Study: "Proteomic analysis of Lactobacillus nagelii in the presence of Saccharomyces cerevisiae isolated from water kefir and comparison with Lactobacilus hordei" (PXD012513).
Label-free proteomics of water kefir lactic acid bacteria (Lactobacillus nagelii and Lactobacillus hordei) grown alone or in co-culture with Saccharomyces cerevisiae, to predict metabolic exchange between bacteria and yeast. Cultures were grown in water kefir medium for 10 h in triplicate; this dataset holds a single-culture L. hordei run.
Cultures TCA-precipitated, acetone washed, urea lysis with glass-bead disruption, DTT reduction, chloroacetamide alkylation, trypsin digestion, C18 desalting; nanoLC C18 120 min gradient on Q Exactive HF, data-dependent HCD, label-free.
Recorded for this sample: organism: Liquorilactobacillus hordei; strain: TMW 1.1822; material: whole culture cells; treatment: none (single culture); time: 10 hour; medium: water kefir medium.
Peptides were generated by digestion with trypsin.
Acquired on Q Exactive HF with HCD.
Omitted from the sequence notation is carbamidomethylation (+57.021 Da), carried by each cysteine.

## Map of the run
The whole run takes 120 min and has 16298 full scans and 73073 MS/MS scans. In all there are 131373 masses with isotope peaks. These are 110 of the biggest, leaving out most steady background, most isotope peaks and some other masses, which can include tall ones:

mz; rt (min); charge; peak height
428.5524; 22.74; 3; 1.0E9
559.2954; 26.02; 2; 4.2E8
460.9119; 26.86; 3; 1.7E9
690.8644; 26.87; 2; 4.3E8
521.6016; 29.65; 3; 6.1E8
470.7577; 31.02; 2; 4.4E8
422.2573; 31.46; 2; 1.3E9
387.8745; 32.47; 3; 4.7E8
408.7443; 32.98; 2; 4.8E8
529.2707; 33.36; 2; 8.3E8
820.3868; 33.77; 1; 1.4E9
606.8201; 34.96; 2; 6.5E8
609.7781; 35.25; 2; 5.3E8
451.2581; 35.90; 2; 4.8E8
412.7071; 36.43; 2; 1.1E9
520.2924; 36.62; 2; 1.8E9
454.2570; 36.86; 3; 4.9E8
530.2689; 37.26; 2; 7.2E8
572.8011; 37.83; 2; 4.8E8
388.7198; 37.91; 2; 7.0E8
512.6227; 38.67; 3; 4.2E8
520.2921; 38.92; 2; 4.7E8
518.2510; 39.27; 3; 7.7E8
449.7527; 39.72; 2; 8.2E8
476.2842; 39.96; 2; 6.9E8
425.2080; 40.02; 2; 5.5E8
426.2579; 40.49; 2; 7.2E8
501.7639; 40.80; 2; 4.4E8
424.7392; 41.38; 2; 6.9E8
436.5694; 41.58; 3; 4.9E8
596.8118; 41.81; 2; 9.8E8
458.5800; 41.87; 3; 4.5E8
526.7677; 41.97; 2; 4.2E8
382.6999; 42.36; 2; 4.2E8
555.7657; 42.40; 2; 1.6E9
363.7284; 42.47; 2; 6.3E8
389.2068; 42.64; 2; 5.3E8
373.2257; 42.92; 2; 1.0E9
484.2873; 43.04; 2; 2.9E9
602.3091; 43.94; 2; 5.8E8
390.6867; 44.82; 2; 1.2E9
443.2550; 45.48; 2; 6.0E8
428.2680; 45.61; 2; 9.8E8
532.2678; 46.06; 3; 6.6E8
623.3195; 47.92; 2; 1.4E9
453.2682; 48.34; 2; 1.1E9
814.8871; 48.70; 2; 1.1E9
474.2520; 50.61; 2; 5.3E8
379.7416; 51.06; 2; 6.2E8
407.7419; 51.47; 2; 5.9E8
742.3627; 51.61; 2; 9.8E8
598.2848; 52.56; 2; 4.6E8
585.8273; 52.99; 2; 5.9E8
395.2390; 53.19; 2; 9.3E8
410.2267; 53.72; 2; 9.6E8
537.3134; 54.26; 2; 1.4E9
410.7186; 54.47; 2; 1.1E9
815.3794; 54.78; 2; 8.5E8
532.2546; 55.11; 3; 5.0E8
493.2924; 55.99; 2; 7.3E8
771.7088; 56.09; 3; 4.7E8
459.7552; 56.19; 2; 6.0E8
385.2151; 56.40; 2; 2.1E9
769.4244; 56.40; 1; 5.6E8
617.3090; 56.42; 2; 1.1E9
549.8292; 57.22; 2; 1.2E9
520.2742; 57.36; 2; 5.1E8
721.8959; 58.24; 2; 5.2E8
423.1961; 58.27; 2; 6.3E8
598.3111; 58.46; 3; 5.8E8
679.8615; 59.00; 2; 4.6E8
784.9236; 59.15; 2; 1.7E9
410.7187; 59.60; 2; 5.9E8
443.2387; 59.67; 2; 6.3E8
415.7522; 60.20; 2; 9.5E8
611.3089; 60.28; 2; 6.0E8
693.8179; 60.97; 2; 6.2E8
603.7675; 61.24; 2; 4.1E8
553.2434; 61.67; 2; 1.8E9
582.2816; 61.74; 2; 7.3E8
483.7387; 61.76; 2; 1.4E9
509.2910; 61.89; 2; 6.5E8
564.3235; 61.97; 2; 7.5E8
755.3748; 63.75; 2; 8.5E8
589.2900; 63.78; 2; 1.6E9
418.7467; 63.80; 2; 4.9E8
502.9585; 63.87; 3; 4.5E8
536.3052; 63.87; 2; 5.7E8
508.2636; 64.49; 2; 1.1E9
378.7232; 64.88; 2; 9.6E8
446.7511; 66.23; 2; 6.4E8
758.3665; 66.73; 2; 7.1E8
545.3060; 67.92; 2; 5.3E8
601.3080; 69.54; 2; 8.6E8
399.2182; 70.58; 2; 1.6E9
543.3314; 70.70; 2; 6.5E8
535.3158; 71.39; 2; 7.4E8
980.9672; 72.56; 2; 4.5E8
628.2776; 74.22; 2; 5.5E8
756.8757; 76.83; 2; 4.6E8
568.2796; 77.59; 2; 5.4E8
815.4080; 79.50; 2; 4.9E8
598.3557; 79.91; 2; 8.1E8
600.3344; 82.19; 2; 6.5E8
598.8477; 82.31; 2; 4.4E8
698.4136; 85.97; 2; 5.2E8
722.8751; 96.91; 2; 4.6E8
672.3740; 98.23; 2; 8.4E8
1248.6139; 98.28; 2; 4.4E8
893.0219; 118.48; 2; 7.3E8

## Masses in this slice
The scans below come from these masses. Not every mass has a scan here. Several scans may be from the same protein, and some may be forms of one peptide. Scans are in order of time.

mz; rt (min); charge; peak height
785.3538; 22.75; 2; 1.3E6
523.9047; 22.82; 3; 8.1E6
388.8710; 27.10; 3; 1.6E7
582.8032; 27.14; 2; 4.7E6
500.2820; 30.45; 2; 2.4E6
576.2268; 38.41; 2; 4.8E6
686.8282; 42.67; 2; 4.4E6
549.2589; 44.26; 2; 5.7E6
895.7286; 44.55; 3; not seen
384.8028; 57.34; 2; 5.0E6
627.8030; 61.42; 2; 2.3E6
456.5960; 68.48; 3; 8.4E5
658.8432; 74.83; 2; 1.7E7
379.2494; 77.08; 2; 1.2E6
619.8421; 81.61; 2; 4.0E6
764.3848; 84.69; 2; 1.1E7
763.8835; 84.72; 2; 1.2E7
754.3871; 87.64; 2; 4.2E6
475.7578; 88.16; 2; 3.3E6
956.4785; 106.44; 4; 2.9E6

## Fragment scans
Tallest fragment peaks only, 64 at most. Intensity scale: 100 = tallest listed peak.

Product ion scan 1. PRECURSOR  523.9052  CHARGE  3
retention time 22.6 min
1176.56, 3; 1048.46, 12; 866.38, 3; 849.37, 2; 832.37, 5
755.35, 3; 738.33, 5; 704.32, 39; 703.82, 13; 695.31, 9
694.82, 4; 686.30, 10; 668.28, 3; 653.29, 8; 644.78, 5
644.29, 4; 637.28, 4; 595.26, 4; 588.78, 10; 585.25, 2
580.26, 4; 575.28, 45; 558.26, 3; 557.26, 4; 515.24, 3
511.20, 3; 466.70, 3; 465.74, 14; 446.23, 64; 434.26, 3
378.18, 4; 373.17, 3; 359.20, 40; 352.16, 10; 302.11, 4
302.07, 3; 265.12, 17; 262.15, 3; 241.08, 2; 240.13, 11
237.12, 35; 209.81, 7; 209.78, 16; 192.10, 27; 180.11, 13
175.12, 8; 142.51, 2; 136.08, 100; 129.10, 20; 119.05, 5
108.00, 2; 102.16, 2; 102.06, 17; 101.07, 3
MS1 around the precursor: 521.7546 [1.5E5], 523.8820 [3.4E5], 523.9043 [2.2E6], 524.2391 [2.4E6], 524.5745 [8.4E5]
Ranked matches: {"YTEKDTQEESPSR": "confident"}
Source protein: Uncharacterized protein (BSQ49_07425, A0A3Q8CM51, Liquorilactobacillus hordei)
Fragment assignments: Q immonium 101.07, E immonium 102.06, Y immonium 136.08, y(1) 175.12, y(3)²⁺ 180.11, a(2) 237.12, y(2) 262.15, b(2) 265.12, y(3) 359.20, int EKD 373.17, y(4) 446.23, y(5)-H2O 557.26, y(5)-NH3 558.26, y(5) 575.28, y(10)-NH3²⁺ 580.26, y(10)²⁺ 588.78, b(5) 637.28, y(11)-H2O²⁺ 644.29, y(11)-NH3²⁺ 644.78, y(11)²⁺ 653.29, y(6)-H2O 686.30, y(12)-H2O²⁺ 694.82, y(12)-NH3²⁺ 695.31, y(12)²⁺ 703.82, y(6) 704.32, b(6) 738.33, y(7) 832.37, b(7)-NH3 849.37, b(7) 866.38, y(9) 1048.46, y(10) 1176.56

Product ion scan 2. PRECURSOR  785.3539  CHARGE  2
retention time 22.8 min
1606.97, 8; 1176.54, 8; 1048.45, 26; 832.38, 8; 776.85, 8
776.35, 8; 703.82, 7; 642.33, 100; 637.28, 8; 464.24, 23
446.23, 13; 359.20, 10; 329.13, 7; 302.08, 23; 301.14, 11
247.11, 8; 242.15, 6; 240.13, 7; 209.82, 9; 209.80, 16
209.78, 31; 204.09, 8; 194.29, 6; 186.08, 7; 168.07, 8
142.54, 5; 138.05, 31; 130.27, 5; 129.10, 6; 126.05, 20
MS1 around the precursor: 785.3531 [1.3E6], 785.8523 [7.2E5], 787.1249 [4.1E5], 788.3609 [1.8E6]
The same neutral mass as scan 1, at another charge and at about the same time. Recurring here: scan 1's b(5), y(4), y(7), y(9), y(10) and y(12)²⁺.
Ranked matches: {"YTEKDTQEESPSR": "confident"}
Source protein: Uncharacterized protein (BSQ49_07425, A0A3Q8CM51, Liquorilactobacillus hordei)
Fragment assignments: b(2)-H2O 247.11, y(4) 446.23, b(5) 637.28, y(12)²⁺ 703.82, p-H2O²⁺ 776.35, p-H2O²⁺ M+1 776.85, y(7) 832.38, y(9) 1048.45, y(10) 1176.54

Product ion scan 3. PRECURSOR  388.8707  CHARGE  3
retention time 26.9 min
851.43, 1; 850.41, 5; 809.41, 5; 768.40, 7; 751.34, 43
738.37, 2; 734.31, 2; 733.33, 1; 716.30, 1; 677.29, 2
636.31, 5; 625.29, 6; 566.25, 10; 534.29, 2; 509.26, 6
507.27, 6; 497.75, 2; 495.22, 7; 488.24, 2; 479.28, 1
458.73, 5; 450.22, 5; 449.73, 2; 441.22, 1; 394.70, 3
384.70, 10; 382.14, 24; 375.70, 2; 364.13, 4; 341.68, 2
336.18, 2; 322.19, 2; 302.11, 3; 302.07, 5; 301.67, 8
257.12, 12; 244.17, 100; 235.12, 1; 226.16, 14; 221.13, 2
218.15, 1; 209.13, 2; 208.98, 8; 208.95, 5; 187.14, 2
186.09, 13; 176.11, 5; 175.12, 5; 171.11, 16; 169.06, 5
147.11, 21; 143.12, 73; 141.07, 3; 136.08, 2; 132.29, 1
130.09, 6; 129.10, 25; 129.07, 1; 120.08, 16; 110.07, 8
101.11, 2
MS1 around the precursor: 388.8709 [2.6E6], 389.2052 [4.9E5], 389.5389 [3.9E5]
Ranked matches: {"AVGQALHEDPK": "confident"}
Source protein: L-lactate dehydrogenase (BSQ49_01840, A0A3Q8CS72, Liquorilactobacillus hordei)
Fragment assignments: K immonium 101.11, H immonium 110.07, y(1)-H2O 129.10, y(1)-NH3 130.09, a(2) 143.12, y(1) 147.11, b(2) 171.11, int GQ 186.09, y(2)-H2O 226.16, y(2) 244.17, int GQA 257.12, int ALH 322.19, int HED-H2O 364.13, int HED 382.14, b(8)-H2O²⁺ 394.70, int LHED 495.22, y(9)²⁺ 497.75, y(5) 625.29, y(7) 809.41

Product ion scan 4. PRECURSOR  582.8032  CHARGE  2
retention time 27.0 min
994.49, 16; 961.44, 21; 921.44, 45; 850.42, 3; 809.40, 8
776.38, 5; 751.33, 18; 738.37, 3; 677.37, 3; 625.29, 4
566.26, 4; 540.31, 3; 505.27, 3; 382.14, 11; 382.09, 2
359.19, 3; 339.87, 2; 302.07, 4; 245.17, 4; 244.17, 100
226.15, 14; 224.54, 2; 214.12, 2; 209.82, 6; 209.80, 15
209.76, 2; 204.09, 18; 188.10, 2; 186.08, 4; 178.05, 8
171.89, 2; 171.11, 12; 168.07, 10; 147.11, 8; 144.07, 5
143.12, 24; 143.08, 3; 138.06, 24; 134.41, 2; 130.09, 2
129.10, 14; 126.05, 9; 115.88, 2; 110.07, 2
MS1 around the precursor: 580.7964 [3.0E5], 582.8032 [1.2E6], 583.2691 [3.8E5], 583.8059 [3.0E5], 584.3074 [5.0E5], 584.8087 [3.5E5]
Same neutral mass as scan 3, at another charge and at about the same time. The peaks in common include that scan's b(2), y(1), y(2), y(5) and y(7).
Ranked matches: {"AVGQALHEDPK": "confident"}
Source protein: L-lactate dehydrogenase (BSQ49_01840, A0A3Q8CS72, Liquorilactobacillus hordei)
Fragment assignments: H immonium 110.07, y(1)-H2O 129.10, y(1)-NH3 130.09, a(2) 143.12, y(1) 147.11, b(2) 171.11, y(2)-H2O 226.15, y(2) 244.17, y(3) 359.19, int HED 382.14, b(6) 540.31, y(5) 625.29, b(7) 677.37, y(6) 738.37, y(7) 809.40, b(9) 921.44, y(9) 994.49

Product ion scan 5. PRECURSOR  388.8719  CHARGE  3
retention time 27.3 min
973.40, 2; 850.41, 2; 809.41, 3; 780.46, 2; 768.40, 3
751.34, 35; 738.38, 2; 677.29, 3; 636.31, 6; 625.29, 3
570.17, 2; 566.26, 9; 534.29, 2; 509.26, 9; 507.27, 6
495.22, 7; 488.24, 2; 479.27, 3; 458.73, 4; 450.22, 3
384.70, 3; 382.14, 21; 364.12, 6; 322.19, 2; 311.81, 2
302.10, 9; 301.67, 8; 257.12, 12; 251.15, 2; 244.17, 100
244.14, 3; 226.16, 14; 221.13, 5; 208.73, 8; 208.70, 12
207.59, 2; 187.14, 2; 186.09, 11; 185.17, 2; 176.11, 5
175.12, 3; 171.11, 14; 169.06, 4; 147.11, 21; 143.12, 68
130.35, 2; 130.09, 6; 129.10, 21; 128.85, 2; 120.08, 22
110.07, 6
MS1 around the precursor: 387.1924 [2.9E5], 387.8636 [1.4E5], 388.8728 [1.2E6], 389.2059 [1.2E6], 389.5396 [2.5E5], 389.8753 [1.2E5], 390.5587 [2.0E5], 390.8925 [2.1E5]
Same neutral mass as scan 4, at another charge and at about the same time. The peaks in common include scan 4's b(2), y(1), y(2), y(5), y(6) and y(7).
Ranked matches: {"AVGQALHEDPK": "confident"}
Source protein: L-lactate dehydrogenase (BSQ49_01840, A0A3Q8CS72, Liquorilactobacillus hordei)
Fragment assignments: H immonium 110.07, y(1)-H2O 129.10, y(1)-NH3 130.09, a(2) 143.12, y(1) 147.11, b(2) 171.11, int GQ 186.09, y(2)-H2O 226.16, y(2) 244.17, int LH 251.15, int GQA 257.12, int ALH 322.19, int HED-H2O 364.12, int HED 382.14, y(4) 488.24, int LHED 495.22, y(5) 625.29, y(6) 738.38, y(7) 809.41

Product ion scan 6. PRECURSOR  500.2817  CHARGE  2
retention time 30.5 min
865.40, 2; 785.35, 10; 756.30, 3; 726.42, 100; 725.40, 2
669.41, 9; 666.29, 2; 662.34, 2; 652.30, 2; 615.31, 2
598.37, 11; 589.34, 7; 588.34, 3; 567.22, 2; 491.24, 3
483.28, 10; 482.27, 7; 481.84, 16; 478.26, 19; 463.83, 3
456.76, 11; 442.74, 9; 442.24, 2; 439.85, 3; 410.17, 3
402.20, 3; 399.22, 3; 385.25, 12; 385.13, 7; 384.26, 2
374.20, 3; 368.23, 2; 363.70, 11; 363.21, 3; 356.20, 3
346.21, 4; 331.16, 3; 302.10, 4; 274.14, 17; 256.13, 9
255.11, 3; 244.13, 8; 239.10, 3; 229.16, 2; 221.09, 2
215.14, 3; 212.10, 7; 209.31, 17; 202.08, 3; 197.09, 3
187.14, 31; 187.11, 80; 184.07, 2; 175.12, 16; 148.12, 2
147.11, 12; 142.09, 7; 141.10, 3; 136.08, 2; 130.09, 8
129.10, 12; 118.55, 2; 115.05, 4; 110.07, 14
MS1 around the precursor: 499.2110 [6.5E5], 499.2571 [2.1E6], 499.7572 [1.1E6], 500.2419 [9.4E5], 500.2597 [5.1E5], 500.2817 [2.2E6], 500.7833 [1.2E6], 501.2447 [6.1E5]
Ranked matches: no reliable match

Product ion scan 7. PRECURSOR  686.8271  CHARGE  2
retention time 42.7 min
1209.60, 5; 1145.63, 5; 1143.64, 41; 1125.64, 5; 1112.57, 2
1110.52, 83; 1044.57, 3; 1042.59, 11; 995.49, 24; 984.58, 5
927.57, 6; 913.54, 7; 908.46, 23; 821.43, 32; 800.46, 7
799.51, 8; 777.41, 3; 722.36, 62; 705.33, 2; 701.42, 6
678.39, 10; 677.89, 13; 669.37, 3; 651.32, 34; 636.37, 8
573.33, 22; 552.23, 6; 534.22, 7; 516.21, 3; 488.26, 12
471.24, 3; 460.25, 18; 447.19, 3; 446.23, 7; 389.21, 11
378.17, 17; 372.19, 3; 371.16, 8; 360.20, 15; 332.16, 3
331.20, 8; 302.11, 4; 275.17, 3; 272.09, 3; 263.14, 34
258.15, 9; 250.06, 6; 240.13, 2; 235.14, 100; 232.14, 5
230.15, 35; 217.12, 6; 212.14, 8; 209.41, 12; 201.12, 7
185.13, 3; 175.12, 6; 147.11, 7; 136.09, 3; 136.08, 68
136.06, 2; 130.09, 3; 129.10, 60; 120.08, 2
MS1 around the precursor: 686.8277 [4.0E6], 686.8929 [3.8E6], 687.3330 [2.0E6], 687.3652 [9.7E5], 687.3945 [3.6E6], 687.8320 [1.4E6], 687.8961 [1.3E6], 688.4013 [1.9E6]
Ranked matches: {"YVDSSVAYQGAGR": "confident"}
Source protein: Thymidylate kinase (tmk, A0A3Q8CX62, Liquorilactobacillus hordei)
Fragment assignments: Y immonium 136.08, y(1) 175.12, y(2) 232.14, a(2) 235.14, int SVA-H2O 240.13, int SVA 258.15, b(2) 263.14, y(4) 360.20, b(3) 378.17, b(4)-H2O 447.19, y(5) 488.26, b(5)-H2O 534.22, b(5) 552.23, y(6) 651.32, y(7)-NH3 705.33, y(7) 722.36, y(8) 821.43, y(9) 908.46, y(10) 995.49, y(11) 1110.52
Probable co-eluting peptide: TKTDQILLANQK (2+), giving y(1) 147.11, b(2) 230.15, y(2) 275.17, b(3) 331.20, y(3) 389.21, b(4) 446.23, y(4) 460.25, y(5) 573.33, y(8) 927.57, y(9) 1042.59, y(10) 1143.64

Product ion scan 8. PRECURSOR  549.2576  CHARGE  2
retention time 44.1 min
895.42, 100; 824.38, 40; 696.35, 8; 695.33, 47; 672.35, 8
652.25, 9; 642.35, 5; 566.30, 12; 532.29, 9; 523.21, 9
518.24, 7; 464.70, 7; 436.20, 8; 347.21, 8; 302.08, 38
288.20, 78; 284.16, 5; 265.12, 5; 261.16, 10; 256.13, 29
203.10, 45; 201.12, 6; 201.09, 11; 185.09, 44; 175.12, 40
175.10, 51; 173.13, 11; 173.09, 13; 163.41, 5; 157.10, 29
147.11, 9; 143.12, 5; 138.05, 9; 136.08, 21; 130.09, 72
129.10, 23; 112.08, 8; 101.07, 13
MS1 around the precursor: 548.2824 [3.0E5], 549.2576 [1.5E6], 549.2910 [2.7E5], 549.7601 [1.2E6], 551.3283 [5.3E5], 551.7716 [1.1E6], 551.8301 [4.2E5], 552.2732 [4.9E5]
Ranked matches: {"TTAEEYDLR": "confident"}
Source protein: L-lactate dehydrogenase (BSQ49_01840, A0A3Q8CS72, Liquorilactobacillus hordei)
Fragment assignments: Y immonium 136.08, int TA 173.09, a(2) 175.10, y(1) 175.12, b(2)-H2O 185.09, int AE 201.09, b(2) 203.10, b(3)-H2O 256.13, y(2) 288.20, y(4) 566.30, y(5) 695.33, y(6) 824.38, y(7) 895.42

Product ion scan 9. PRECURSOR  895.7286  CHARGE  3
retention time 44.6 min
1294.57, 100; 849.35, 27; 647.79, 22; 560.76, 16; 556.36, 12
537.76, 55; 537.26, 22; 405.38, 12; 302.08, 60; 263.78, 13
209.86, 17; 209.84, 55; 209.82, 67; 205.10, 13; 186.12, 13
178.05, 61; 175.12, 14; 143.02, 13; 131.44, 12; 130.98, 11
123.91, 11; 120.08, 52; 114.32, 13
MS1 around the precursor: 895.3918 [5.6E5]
Ranked matches: unassigned

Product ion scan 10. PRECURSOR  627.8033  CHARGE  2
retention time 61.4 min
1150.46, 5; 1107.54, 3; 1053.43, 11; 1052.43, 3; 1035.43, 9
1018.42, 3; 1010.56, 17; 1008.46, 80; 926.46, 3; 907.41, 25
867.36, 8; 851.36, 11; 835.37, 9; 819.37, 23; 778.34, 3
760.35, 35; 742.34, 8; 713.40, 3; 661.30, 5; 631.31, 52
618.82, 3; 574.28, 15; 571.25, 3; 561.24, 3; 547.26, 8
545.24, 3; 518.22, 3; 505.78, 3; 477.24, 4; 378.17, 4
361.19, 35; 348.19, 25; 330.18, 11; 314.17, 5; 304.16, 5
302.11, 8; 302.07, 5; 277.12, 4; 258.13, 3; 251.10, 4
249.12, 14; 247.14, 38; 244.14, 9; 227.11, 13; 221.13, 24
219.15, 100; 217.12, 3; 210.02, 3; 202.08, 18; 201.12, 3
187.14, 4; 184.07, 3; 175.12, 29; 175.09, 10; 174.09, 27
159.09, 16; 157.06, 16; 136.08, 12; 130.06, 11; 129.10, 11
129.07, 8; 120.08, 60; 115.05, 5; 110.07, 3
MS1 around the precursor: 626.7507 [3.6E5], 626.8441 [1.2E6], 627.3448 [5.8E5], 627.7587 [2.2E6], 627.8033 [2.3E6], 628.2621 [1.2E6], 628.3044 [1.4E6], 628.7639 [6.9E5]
Ranked matches: {"FVTFEGPEGSGK": "confident"}
Source protein: Thymidylate kinase (tmk, A0A3Q8CX62, Liquorilactobacillus hordei)
Fragment assignments: F immonium 120.08, y(1)-H2O 129.10, int GSG-H2O 184.07, int VT 201.12, int GSG 202.08, a(2) 219.15, int TF-CO 221.13, b(2) 247.14, int TF 249.12, int FE 277.12, b(3)-H2O 330.18, b(3) 348.19, int TFE 378.17, y(6) 574.28, y(7) 631.31, y(8)-H2O 742.34, y(8) 760.35, b(8) 907.41, y(10) 1008.46, y(11) 1107.54

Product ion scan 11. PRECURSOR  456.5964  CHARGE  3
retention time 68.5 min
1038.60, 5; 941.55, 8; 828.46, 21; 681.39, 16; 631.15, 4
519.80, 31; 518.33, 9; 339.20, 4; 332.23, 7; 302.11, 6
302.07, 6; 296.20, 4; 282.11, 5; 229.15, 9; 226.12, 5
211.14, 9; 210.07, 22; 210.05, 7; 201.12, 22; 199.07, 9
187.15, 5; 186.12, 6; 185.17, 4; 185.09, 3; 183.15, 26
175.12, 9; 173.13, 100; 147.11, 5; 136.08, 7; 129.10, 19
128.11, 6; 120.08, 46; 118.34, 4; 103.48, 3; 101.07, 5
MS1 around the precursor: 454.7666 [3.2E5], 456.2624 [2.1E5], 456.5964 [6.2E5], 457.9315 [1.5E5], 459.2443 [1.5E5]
Ranked matches: {"TVGAPLFYSVGKK as its M+1 isotope": "confident"}
Source protein: LysR family transcriptional regulator (BSQ49_04090, A0A3S6QNC5, Liquorilactobacillus hordei)
Fragment assignments: F immonium 120.08, y(1)-H2O 129.10, Y immonium 136.08, y(1) 147.11, a(2) 173.13, int PL-CO 183.15, int GK 186.12, b(2) 201.12, int PL 211.14, int GAP 226.12, y(3) 332.23, int GAPL 339.20, y(5) 518.33, y(9)²⁺ 519.80, y(6) 681.39, y(7) 828.46, y(8) 941.55, y(9) 1038.60

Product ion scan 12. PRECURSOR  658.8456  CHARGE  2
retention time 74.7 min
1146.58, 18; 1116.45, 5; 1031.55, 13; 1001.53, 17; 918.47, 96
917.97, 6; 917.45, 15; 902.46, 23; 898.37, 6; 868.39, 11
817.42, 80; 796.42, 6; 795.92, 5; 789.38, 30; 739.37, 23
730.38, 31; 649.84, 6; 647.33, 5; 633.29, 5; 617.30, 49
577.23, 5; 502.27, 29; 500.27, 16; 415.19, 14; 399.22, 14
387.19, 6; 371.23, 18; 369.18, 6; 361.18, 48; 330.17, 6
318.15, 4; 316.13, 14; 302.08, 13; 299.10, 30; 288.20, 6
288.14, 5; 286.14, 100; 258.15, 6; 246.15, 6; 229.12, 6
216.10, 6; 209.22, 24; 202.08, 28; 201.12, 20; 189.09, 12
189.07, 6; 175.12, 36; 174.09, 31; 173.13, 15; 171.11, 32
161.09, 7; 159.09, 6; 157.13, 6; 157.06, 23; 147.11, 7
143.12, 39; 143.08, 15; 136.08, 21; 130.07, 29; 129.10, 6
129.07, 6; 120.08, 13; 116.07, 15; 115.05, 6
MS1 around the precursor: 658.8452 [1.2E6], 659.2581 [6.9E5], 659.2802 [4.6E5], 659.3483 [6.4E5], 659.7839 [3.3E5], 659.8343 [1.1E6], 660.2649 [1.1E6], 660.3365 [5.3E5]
Ranked matches: {"GLDLTSLDQQAR": "confident"}
Source protein: L-lactate dehydrogenase (BSQ49_01840, A0A3Q8CS72, Liquorilactobacillus hordei)
Fragment assignments: a(2) 143.12, int TS-CO 161.09, b(2) 171.11, int SL-CO 173.13, y(1) 175.12, int TS 189.09, int SL 201.12, int LD 229.12, y(2) 246.15, a(3) 258.15, b(3) 286.14, int DLT 330.17, a(4) 371.23, b(4) 399.22, b(5) 500.27, y(4) 502.27, y(5) 617.30, p-H2O²⁺ 649.84, y(6) 730.38, y(7) 817.42, y(8) 918.47, y(9) 1031.55, y(10) 1146.58

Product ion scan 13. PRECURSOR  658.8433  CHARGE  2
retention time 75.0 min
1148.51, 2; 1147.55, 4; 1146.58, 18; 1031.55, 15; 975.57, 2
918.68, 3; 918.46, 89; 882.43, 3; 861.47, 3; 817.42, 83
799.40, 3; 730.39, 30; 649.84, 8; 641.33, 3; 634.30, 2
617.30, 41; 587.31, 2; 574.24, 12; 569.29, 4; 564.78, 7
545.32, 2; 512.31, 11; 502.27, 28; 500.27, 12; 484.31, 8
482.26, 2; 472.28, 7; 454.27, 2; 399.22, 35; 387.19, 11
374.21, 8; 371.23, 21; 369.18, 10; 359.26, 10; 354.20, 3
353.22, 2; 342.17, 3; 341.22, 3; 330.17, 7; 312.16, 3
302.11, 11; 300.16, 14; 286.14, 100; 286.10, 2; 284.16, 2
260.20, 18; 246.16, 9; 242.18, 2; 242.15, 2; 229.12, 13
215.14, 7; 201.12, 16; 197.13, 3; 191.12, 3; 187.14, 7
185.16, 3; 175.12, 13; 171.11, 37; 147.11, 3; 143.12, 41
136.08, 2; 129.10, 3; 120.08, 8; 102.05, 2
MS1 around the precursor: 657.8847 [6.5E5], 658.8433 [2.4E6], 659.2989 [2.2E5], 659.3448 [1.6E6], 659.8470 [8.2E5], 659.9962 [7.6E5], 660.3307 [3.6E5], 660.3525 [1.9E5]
The same precursor as scan 12 and at about the same time. Shared peaks include that scan's y(2), y(4), y(5), y(6), y(7), y(8), y(9) and y(10).
Ranked matches: {"GLDLTSLDQQAR": "confident"}
Source protein: L-lactate dehydrogenase (BSQ49_01840, A0A3Q8CS72, Liquorilactobacillus hordei)
Fragment assignments: a(2) 143.12, b(2) 171.11, y(1) 175.12, int LT-CO 187.14, int LT-H2O 197.13, int SL 201.12, int LT 215.14, int LD 229.12, y(2) 246.16, b(3) 286.14, int DLT-H2O 312.16, int DLT 330.17, a(4) 371.23, y(3) 374.21, b(4) 399.22, a(5) 472.28, b(5)-H2O 482.26, b(5) 500.27, y(4) 502.27, y(10)-H2O²⁺ 564.78, b(6)-H2O 569.29, b(6) 587.31, y(5) 617.30, p-H2O²⁺ 649.84, y(6) 730.39, y(7)-H2O 799.40, y(7) 817.42, y(8) 918.46, y(9) 1031.55, y(10) 1146.58

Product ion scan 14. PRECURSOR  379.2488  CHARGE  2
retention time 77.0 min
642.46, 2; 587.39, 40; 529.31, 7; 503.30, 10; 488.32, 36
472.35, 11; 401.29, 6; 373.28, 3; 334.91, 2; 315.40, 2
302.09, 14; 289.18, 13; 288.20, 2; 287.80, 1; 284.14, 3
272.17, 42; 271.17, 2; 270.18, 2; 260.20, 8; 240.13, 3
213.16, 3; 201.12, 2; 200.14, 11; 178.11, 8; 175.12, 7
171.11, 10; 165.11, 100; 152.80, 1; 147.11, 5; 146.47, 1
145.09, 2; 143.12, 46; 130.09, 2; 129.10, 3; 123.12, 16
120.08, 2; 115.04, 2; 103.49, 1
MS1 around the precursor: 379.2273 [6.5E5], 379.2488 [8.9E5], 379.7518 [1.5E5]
Ranked matches: {"GIVSLLR": "confident"}
Source protein: Thymidylate kinase (tmk, A0A3Q8CX62, Liquorilactobacillus hordei)
Fragment assignments: a(2) 143.12, b(2) 171.11, y(1) 175.12, b(3) 270.18, y(2)-NH3 271.17, y(2) 288.20, y(3) 401.29, y(4) 488.32, y(5) 587.39

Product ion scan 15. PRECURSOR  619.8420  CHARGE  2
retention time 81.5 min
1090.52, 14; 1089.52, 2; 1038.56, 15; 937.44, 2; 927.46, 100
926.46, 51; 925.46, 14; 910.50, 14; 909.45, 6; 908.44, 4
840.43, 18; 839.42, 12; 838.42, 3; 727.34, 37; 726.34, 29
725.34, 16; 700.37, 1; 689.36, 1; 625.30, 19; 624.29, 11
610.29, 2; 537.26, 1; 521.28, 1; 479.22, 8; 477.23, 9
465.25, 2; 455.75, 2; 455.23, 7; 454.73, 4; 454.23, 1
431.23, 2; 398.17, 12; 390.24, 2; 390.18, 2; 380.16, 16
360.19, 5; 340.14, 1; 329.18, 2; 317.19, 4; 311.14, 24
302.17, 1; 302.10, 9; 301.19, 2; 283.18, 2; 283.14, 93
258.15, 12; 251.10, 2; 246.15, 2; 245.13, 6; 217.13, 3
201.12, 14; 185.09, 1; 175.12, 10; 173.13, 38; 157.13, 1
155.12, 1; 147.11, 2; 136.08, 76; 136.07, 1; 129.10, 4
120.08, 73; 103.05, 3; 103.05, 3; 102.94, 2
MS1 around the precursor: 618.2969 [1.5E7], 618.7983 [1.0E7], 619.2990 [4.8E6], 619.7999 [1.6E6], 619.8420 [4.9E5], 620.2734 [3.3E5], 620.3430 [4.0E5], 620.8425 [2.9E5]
Ranked matches: {"TVGAPLFYSVGK": "confident"}
Source protein: LysR family transcriptional regulator (BSQ49_04090, A0A3S6QNC5, Liquorilactobacillus hordei)
Fragment assignments: F immonium 120.08, y(1)-H2O 129.10, Y immonium 136.08, y(1) 147.11, a(2) 173.13, b(2) 201.12, b(3) 258.15, a(4) 301.19, b(4) 329.18, int FYS-H2O 380.16, y(4) 390.24, int FYS 398.17, y(6) 700.37, y(8) 910.50, y(10) 1038.56

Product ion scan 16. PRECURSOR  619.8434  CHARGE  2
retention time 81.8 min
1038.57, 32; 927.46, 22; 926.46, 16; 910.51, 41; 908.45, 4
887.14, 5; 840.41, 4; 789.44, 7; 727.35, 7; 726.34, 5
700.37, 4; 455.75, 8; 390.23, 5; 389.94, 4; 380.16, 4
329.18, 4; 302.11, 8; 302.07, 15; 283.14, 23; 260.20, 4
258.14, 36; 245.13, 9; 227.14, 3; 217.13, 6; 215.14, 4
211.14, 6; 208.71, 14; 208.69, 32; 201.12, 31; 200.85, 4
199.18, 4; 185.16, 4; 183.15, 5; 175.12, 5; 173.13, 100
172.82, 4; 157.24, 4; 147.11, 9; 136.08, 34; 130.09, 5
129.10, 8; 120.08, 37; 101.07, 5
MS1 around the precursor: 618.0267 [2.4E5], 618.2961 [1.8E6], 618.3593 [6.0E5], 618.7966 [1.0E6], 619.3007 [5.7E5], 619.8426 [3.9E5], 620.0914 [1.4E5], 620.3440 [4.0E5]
The same precursor as scan 15 and at about the same time. The peaks in common include that scan's b(2), b(3), b(4), y(1), y(4), y(6), y(8) and y(10).
Ranked matches: {"TVGAPLFYSVGK": "confident"}
Source protein: LysR family transcriptional regulator (BSQ49_04090, A0A3S6QNC5, Liquorilactobacillus hordei)
Fragment assignments: F immonium 120.08, y(1)-H2O 129.10, y(1)-NH3 130.09, Y immonium 136.08, y(1) 147.11, a(2) 173.13, int PL-CO 183.15, b(2) 201.12, int PL 211.14, b(3) 258.14, b(4) 329.18, y(4) 390.23, y(8)²⁺ 455.75, y(6) 700.37, y(8) 910.51, y(10) 1038.57

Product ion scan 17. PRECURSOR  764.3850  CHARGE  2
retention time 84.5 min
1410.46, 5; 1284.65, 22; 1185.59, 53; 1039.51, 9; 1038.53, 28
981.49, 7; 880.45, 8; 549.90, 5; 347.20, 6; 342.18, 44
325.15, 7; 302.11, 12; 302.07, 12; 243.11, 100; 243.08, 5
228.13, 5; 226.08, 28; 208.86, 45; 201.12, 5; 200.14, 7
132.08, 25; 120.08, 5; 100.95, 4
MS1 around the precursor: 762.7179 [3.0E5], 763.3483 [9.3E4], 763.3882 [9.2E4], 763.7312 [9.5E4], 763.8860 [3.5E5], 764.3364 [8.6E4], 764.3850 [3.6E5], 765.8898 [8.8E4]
Ranked matches: {"NQVFGTGTFLDTAR as its M+1 isotope": "fairly confident"}
Source protein: L-lactate dehydrogenase (BSQ49_01840, A0A3Q8CS72, Liquorilactobacillus hordei)
Fragment assignments: F immonium 120.08, int QV-CO 200.14, b(2)-NH3 226.08, int QV 228.13, b(2) 243.11, b(3)-NH3 325.15, b(3) 342.18, y(3) 347.20, y(8) 880.45, y(9) 981.49, y(10) 1038.53, y(11) 1185.59, y(12) 1284.65

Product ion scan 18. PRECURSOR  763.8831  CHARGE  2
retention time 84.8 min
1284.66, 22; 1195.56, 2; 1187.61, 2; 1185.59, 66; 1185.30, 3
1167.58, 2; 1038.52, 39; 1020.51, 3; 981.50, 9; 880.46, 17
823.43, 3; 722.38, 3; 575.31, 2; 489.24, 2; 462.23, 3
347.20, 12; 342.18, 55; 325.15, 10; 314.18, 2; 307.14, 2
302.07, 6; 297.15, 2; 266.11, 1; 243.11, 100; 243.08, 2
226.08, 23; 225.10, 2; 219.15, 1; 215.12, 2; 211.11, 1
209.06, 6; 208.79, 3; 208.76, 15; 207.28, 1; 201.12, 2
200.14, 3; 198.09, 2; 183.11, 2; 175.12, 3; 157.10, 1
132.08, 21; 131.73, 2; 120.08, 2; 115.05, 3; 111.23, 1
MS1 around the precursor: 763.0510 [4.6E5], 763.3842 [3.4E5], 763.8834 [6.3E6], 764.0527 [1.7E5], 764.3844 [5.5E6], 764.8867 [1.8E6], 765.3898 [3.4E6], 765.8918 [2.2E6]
Ranked matches: {"NQVFGTGTFLDTAR": "confident"}
Source protein: L-lactate dehydrogenase (BSQ49_01840, A0A3Q8CS72, Liquorilactobacillus hordei)
Fragment assignments: F immonium 120.08, y(1) 175.12, a(2) 215.12, b(2)-H2O 225.10, b(2)-NH3 226.08, b(2) 243.11, a(3) 314.18, b(3)-NH3 325.15, b(3) 342.18, y(3) 347.20, y(4) 462.23, b(4) 489.24, y(5) 575.31, y(6) 722.38, y(7) 823.43, y(8) 880.46, y(9) 981.50, y(10)-H2O 1020.51, y(10) 1038.52, y(11)-H2O 1167.58, y(11) 1185.59, y(12) 1284.66

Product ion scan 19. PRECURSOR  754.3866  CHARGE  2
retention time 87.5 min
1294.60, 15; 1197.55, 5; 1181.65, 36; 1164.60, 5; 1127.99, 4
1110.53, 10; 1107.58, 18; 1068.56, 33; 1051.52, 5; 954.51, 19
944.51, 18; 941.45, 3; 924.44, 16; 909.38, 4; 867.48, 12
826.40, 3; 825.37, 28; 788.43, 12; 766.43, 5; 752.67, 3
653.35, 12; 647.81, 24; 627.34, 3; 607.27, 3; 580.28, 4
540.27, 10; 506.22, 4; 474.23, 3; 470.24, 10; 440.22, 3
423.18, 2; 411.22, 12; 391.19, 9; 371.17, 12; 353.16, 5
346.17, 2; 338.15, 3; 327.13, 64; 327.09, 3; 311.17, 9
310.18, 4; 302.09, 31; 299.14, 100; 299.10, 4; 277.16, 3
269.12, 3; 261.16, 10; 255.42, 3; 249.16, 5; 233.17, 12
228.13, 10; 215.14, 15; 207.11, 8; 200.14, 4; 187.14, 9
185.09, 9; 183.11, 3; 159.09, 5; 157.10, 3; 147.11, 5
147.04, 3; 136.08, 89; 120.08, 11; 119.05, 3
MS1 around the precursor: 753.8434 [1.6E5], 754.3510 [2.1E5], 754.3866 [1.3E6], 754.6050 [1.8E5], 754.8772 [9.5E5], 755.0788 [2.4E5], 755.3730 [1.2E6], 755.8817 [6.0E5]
Ranked matches: {"YYLNSTLLETYK": "confident"}
Source protein: LysR family transcriptional regulator (BSQ49_04090, A0A3S6QNC5, Liquorilactobacillus hordei)
Fragment assignments: Y immonium 136.08, y(1) 147.11, int TL-CO 187.14, int LN-CO 200.14, int TL 215.14, int LN 228.13, int YL-CO 249.16, int YL 277.16, a(2) 299.14, y(2) 310.18, b(2) 327.13, int YLN 391.19, y(3) 411.22, b(3) 440.22, y(4) 540.27, y(5) 653.35, y(6) 766.43, y(7) 867.48, y(8) 954.51, y(9)-NH3 1051.52, y(9) 1068.56, y(10)-NH3 1164.60, y(10) 1181.65

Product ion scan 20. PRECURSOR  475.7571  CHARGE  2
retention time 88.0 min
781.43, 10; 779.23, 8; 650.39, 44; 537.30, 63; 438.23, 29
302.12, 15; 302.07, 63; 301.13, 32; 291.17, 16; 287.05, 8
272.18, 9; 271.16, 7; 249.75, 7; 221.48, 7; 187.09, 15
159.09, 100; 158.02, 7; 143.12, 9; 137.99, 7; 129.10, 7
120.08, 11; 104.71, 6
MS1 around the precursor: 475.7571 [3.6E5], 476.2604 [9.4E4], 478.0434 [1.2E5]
Ranked matches: {"GGWLVFSGK": "confident"}
Source protein: L-lactate dehydrogenase (BSQ49_01840, A0A3Q8CS72, Liquorilactobacillus hordei)
Fragment assignments: F immonium 120.08, y(1)-H2O 129.10, W immonium 159.09, y(3) 291.17, b(3) 301.13, y(4) 438.23, y(5) 537.30, y(6) 650.39

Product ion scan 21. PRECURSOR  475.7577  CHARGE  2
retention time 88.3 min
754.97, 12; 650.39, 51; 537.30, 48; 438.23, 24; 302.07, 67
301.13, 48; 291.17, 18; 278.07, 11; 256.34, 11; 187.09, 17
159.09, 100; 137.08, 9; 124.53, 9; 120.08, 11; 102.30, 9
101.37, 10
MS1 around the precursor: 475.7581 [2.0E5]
Same precursor as scan 20 and at about the same time. Recurring here: scan 20's b(3), y(3), y(4), y(5) and y(6).
Ranked matches: {"GGWLVFSGK": "confident"}
Source protein: L-lactate dehydrogenase (BSQ49_01840, A0A3Q8CS72, Liquorilactobacillus hordei)
Fragment assignments: F immonium 120.08, W immonium 159.09, y(3) 291.17, b(3) 301.13, y(4) 438.23, y(5) 537.30, y(6) 650.39

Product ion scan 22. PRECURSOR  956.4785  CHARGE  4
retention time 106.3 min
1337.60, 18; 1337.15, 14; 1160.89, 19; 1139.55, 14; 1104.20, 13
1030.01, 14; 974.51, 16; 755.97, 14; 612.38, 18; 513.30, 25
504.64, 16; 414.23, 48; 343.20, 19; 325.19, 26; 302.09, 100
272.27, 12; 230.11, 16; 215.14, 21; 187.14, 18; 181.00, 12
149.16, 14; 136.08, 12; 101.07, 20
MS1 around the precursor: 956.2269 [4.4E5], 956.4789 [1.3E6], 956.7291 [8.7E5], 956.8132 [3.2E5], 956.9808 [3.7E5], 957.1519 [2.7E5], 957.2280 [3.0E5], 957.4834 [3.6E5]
Ranked matches: {"LTQAVLSDAHLACPTSVYLEEYDHYIGYPAVIGR as its M+1 isotope": "tentative"}
Source protein: L-lactate dehydrogenase (BSQ49_01840, A0A3Q8CS72, Liquorilactobacillus hordei), if the peptide is right
Fragment assignments: Q immonium 101.07, Y immonium 136.08, a(2) 187.14, b(2) 215.14, b(3)-H2O 325.19, b(3) 343.20, b(4) 414.23, b(5) 513.30, y(6) 612.38

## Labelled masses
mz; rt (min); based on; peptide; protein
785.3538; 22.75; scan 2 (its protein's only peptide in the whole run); YTEKDTQEESPSR; Uncharacterized protein (A0A3Q8CM51) (rests on one peptide)
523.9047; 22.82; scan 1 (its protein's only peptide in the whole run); YTEKDTQEESPSR; Uncharacterized protein (A0A3Q8CM51) (rests on one peptide)
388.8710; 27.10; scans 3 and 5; AVGQALHEDPK; L-lactate dehydrogenase (A0A3Q8CS72)
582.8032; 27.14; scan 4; AVGQALHEDPK; L-lactate dehydrogenase (A0A3Q8CS72)
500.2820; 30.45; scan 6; unassigned; -
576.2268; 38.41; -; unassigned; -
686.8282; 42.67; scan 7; YVDSSVAYQGAGR; tmk
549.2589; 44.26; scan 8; TTAEEYDLR; L-lactate dehydrogenase (A0A3Q8CS72)
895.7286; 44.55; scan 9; unassigned; -
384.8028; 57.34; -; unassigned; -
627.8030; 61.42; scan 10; FVTFEGPEGSGK; tmk
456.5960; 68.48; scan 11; TVGAPLFYSVGKK as its M+1 isotope; LysR family transcriptional regulator (A0A3S6QNC5)
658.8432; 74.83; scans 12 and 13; GLDLTSLDQQAR; L-lactate dehydrogenase (A0A3Q8CS72)
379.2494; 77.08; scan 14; GIVSLLR; tmk
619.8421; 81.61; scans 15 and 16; TVGAPLFYSVGK; LysR family transcriptional regulator (A0A3S6QNC5)
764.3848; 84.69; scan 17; NQVFGTGTFLDTAR as its M+1 isotope; L-lactate dehydrogenase (A0A3Q8CS72)
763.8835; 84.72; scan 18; NQVFGTGTFLDTAR; L-lactate dehydrogenase (A0A3Q8CS72)
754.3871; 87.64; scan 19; YYLNSTLLETYK; LysR family transcriptional regulator (A0A3S6QNC5)
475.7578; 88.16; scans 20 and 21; GGWLVFSGK; L-lactate dehydrogenase (A0A3Q8CS72)
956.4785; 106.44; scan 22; LTQAVLSDAHLACPTSVYLEEYDHYIGYPAVIGR as its M+1 isotope (uncertain); L-lactate dehydrogenase (A0A3Q8CS72), if the peptide is right

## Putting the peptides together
- Scans 3, 4, 5, 8, 12, 13, 17, 18, 20 and 21: 5 peptides of L-lactate dehydrogenase (BSQ49_01840, A0A3Q8CS72, Liquorilactobacillus hordei). These scans cover residues 39-47, 139-152, 156-166, 202-213 and 215-223 of its 302 residues. Scan 22 may belong here too.
- Scans 7, 10 and 14: 3 peptides of Thymidylate kinase (tmk, A0A3Q8CX62, Liquorilactobacillus hordei). These scans cover residues 5-16, 22-28 and 97-109 of its 212 residues.
- Scans 11, 15, 16 and 19: 3 peptides of LysR family transcriptional regulator (BSQ49_04090, A0A3S6QNC5, Liquorilactobacillus hordei). These scans cover residues 50-62 and 209-220 of its 322 residues.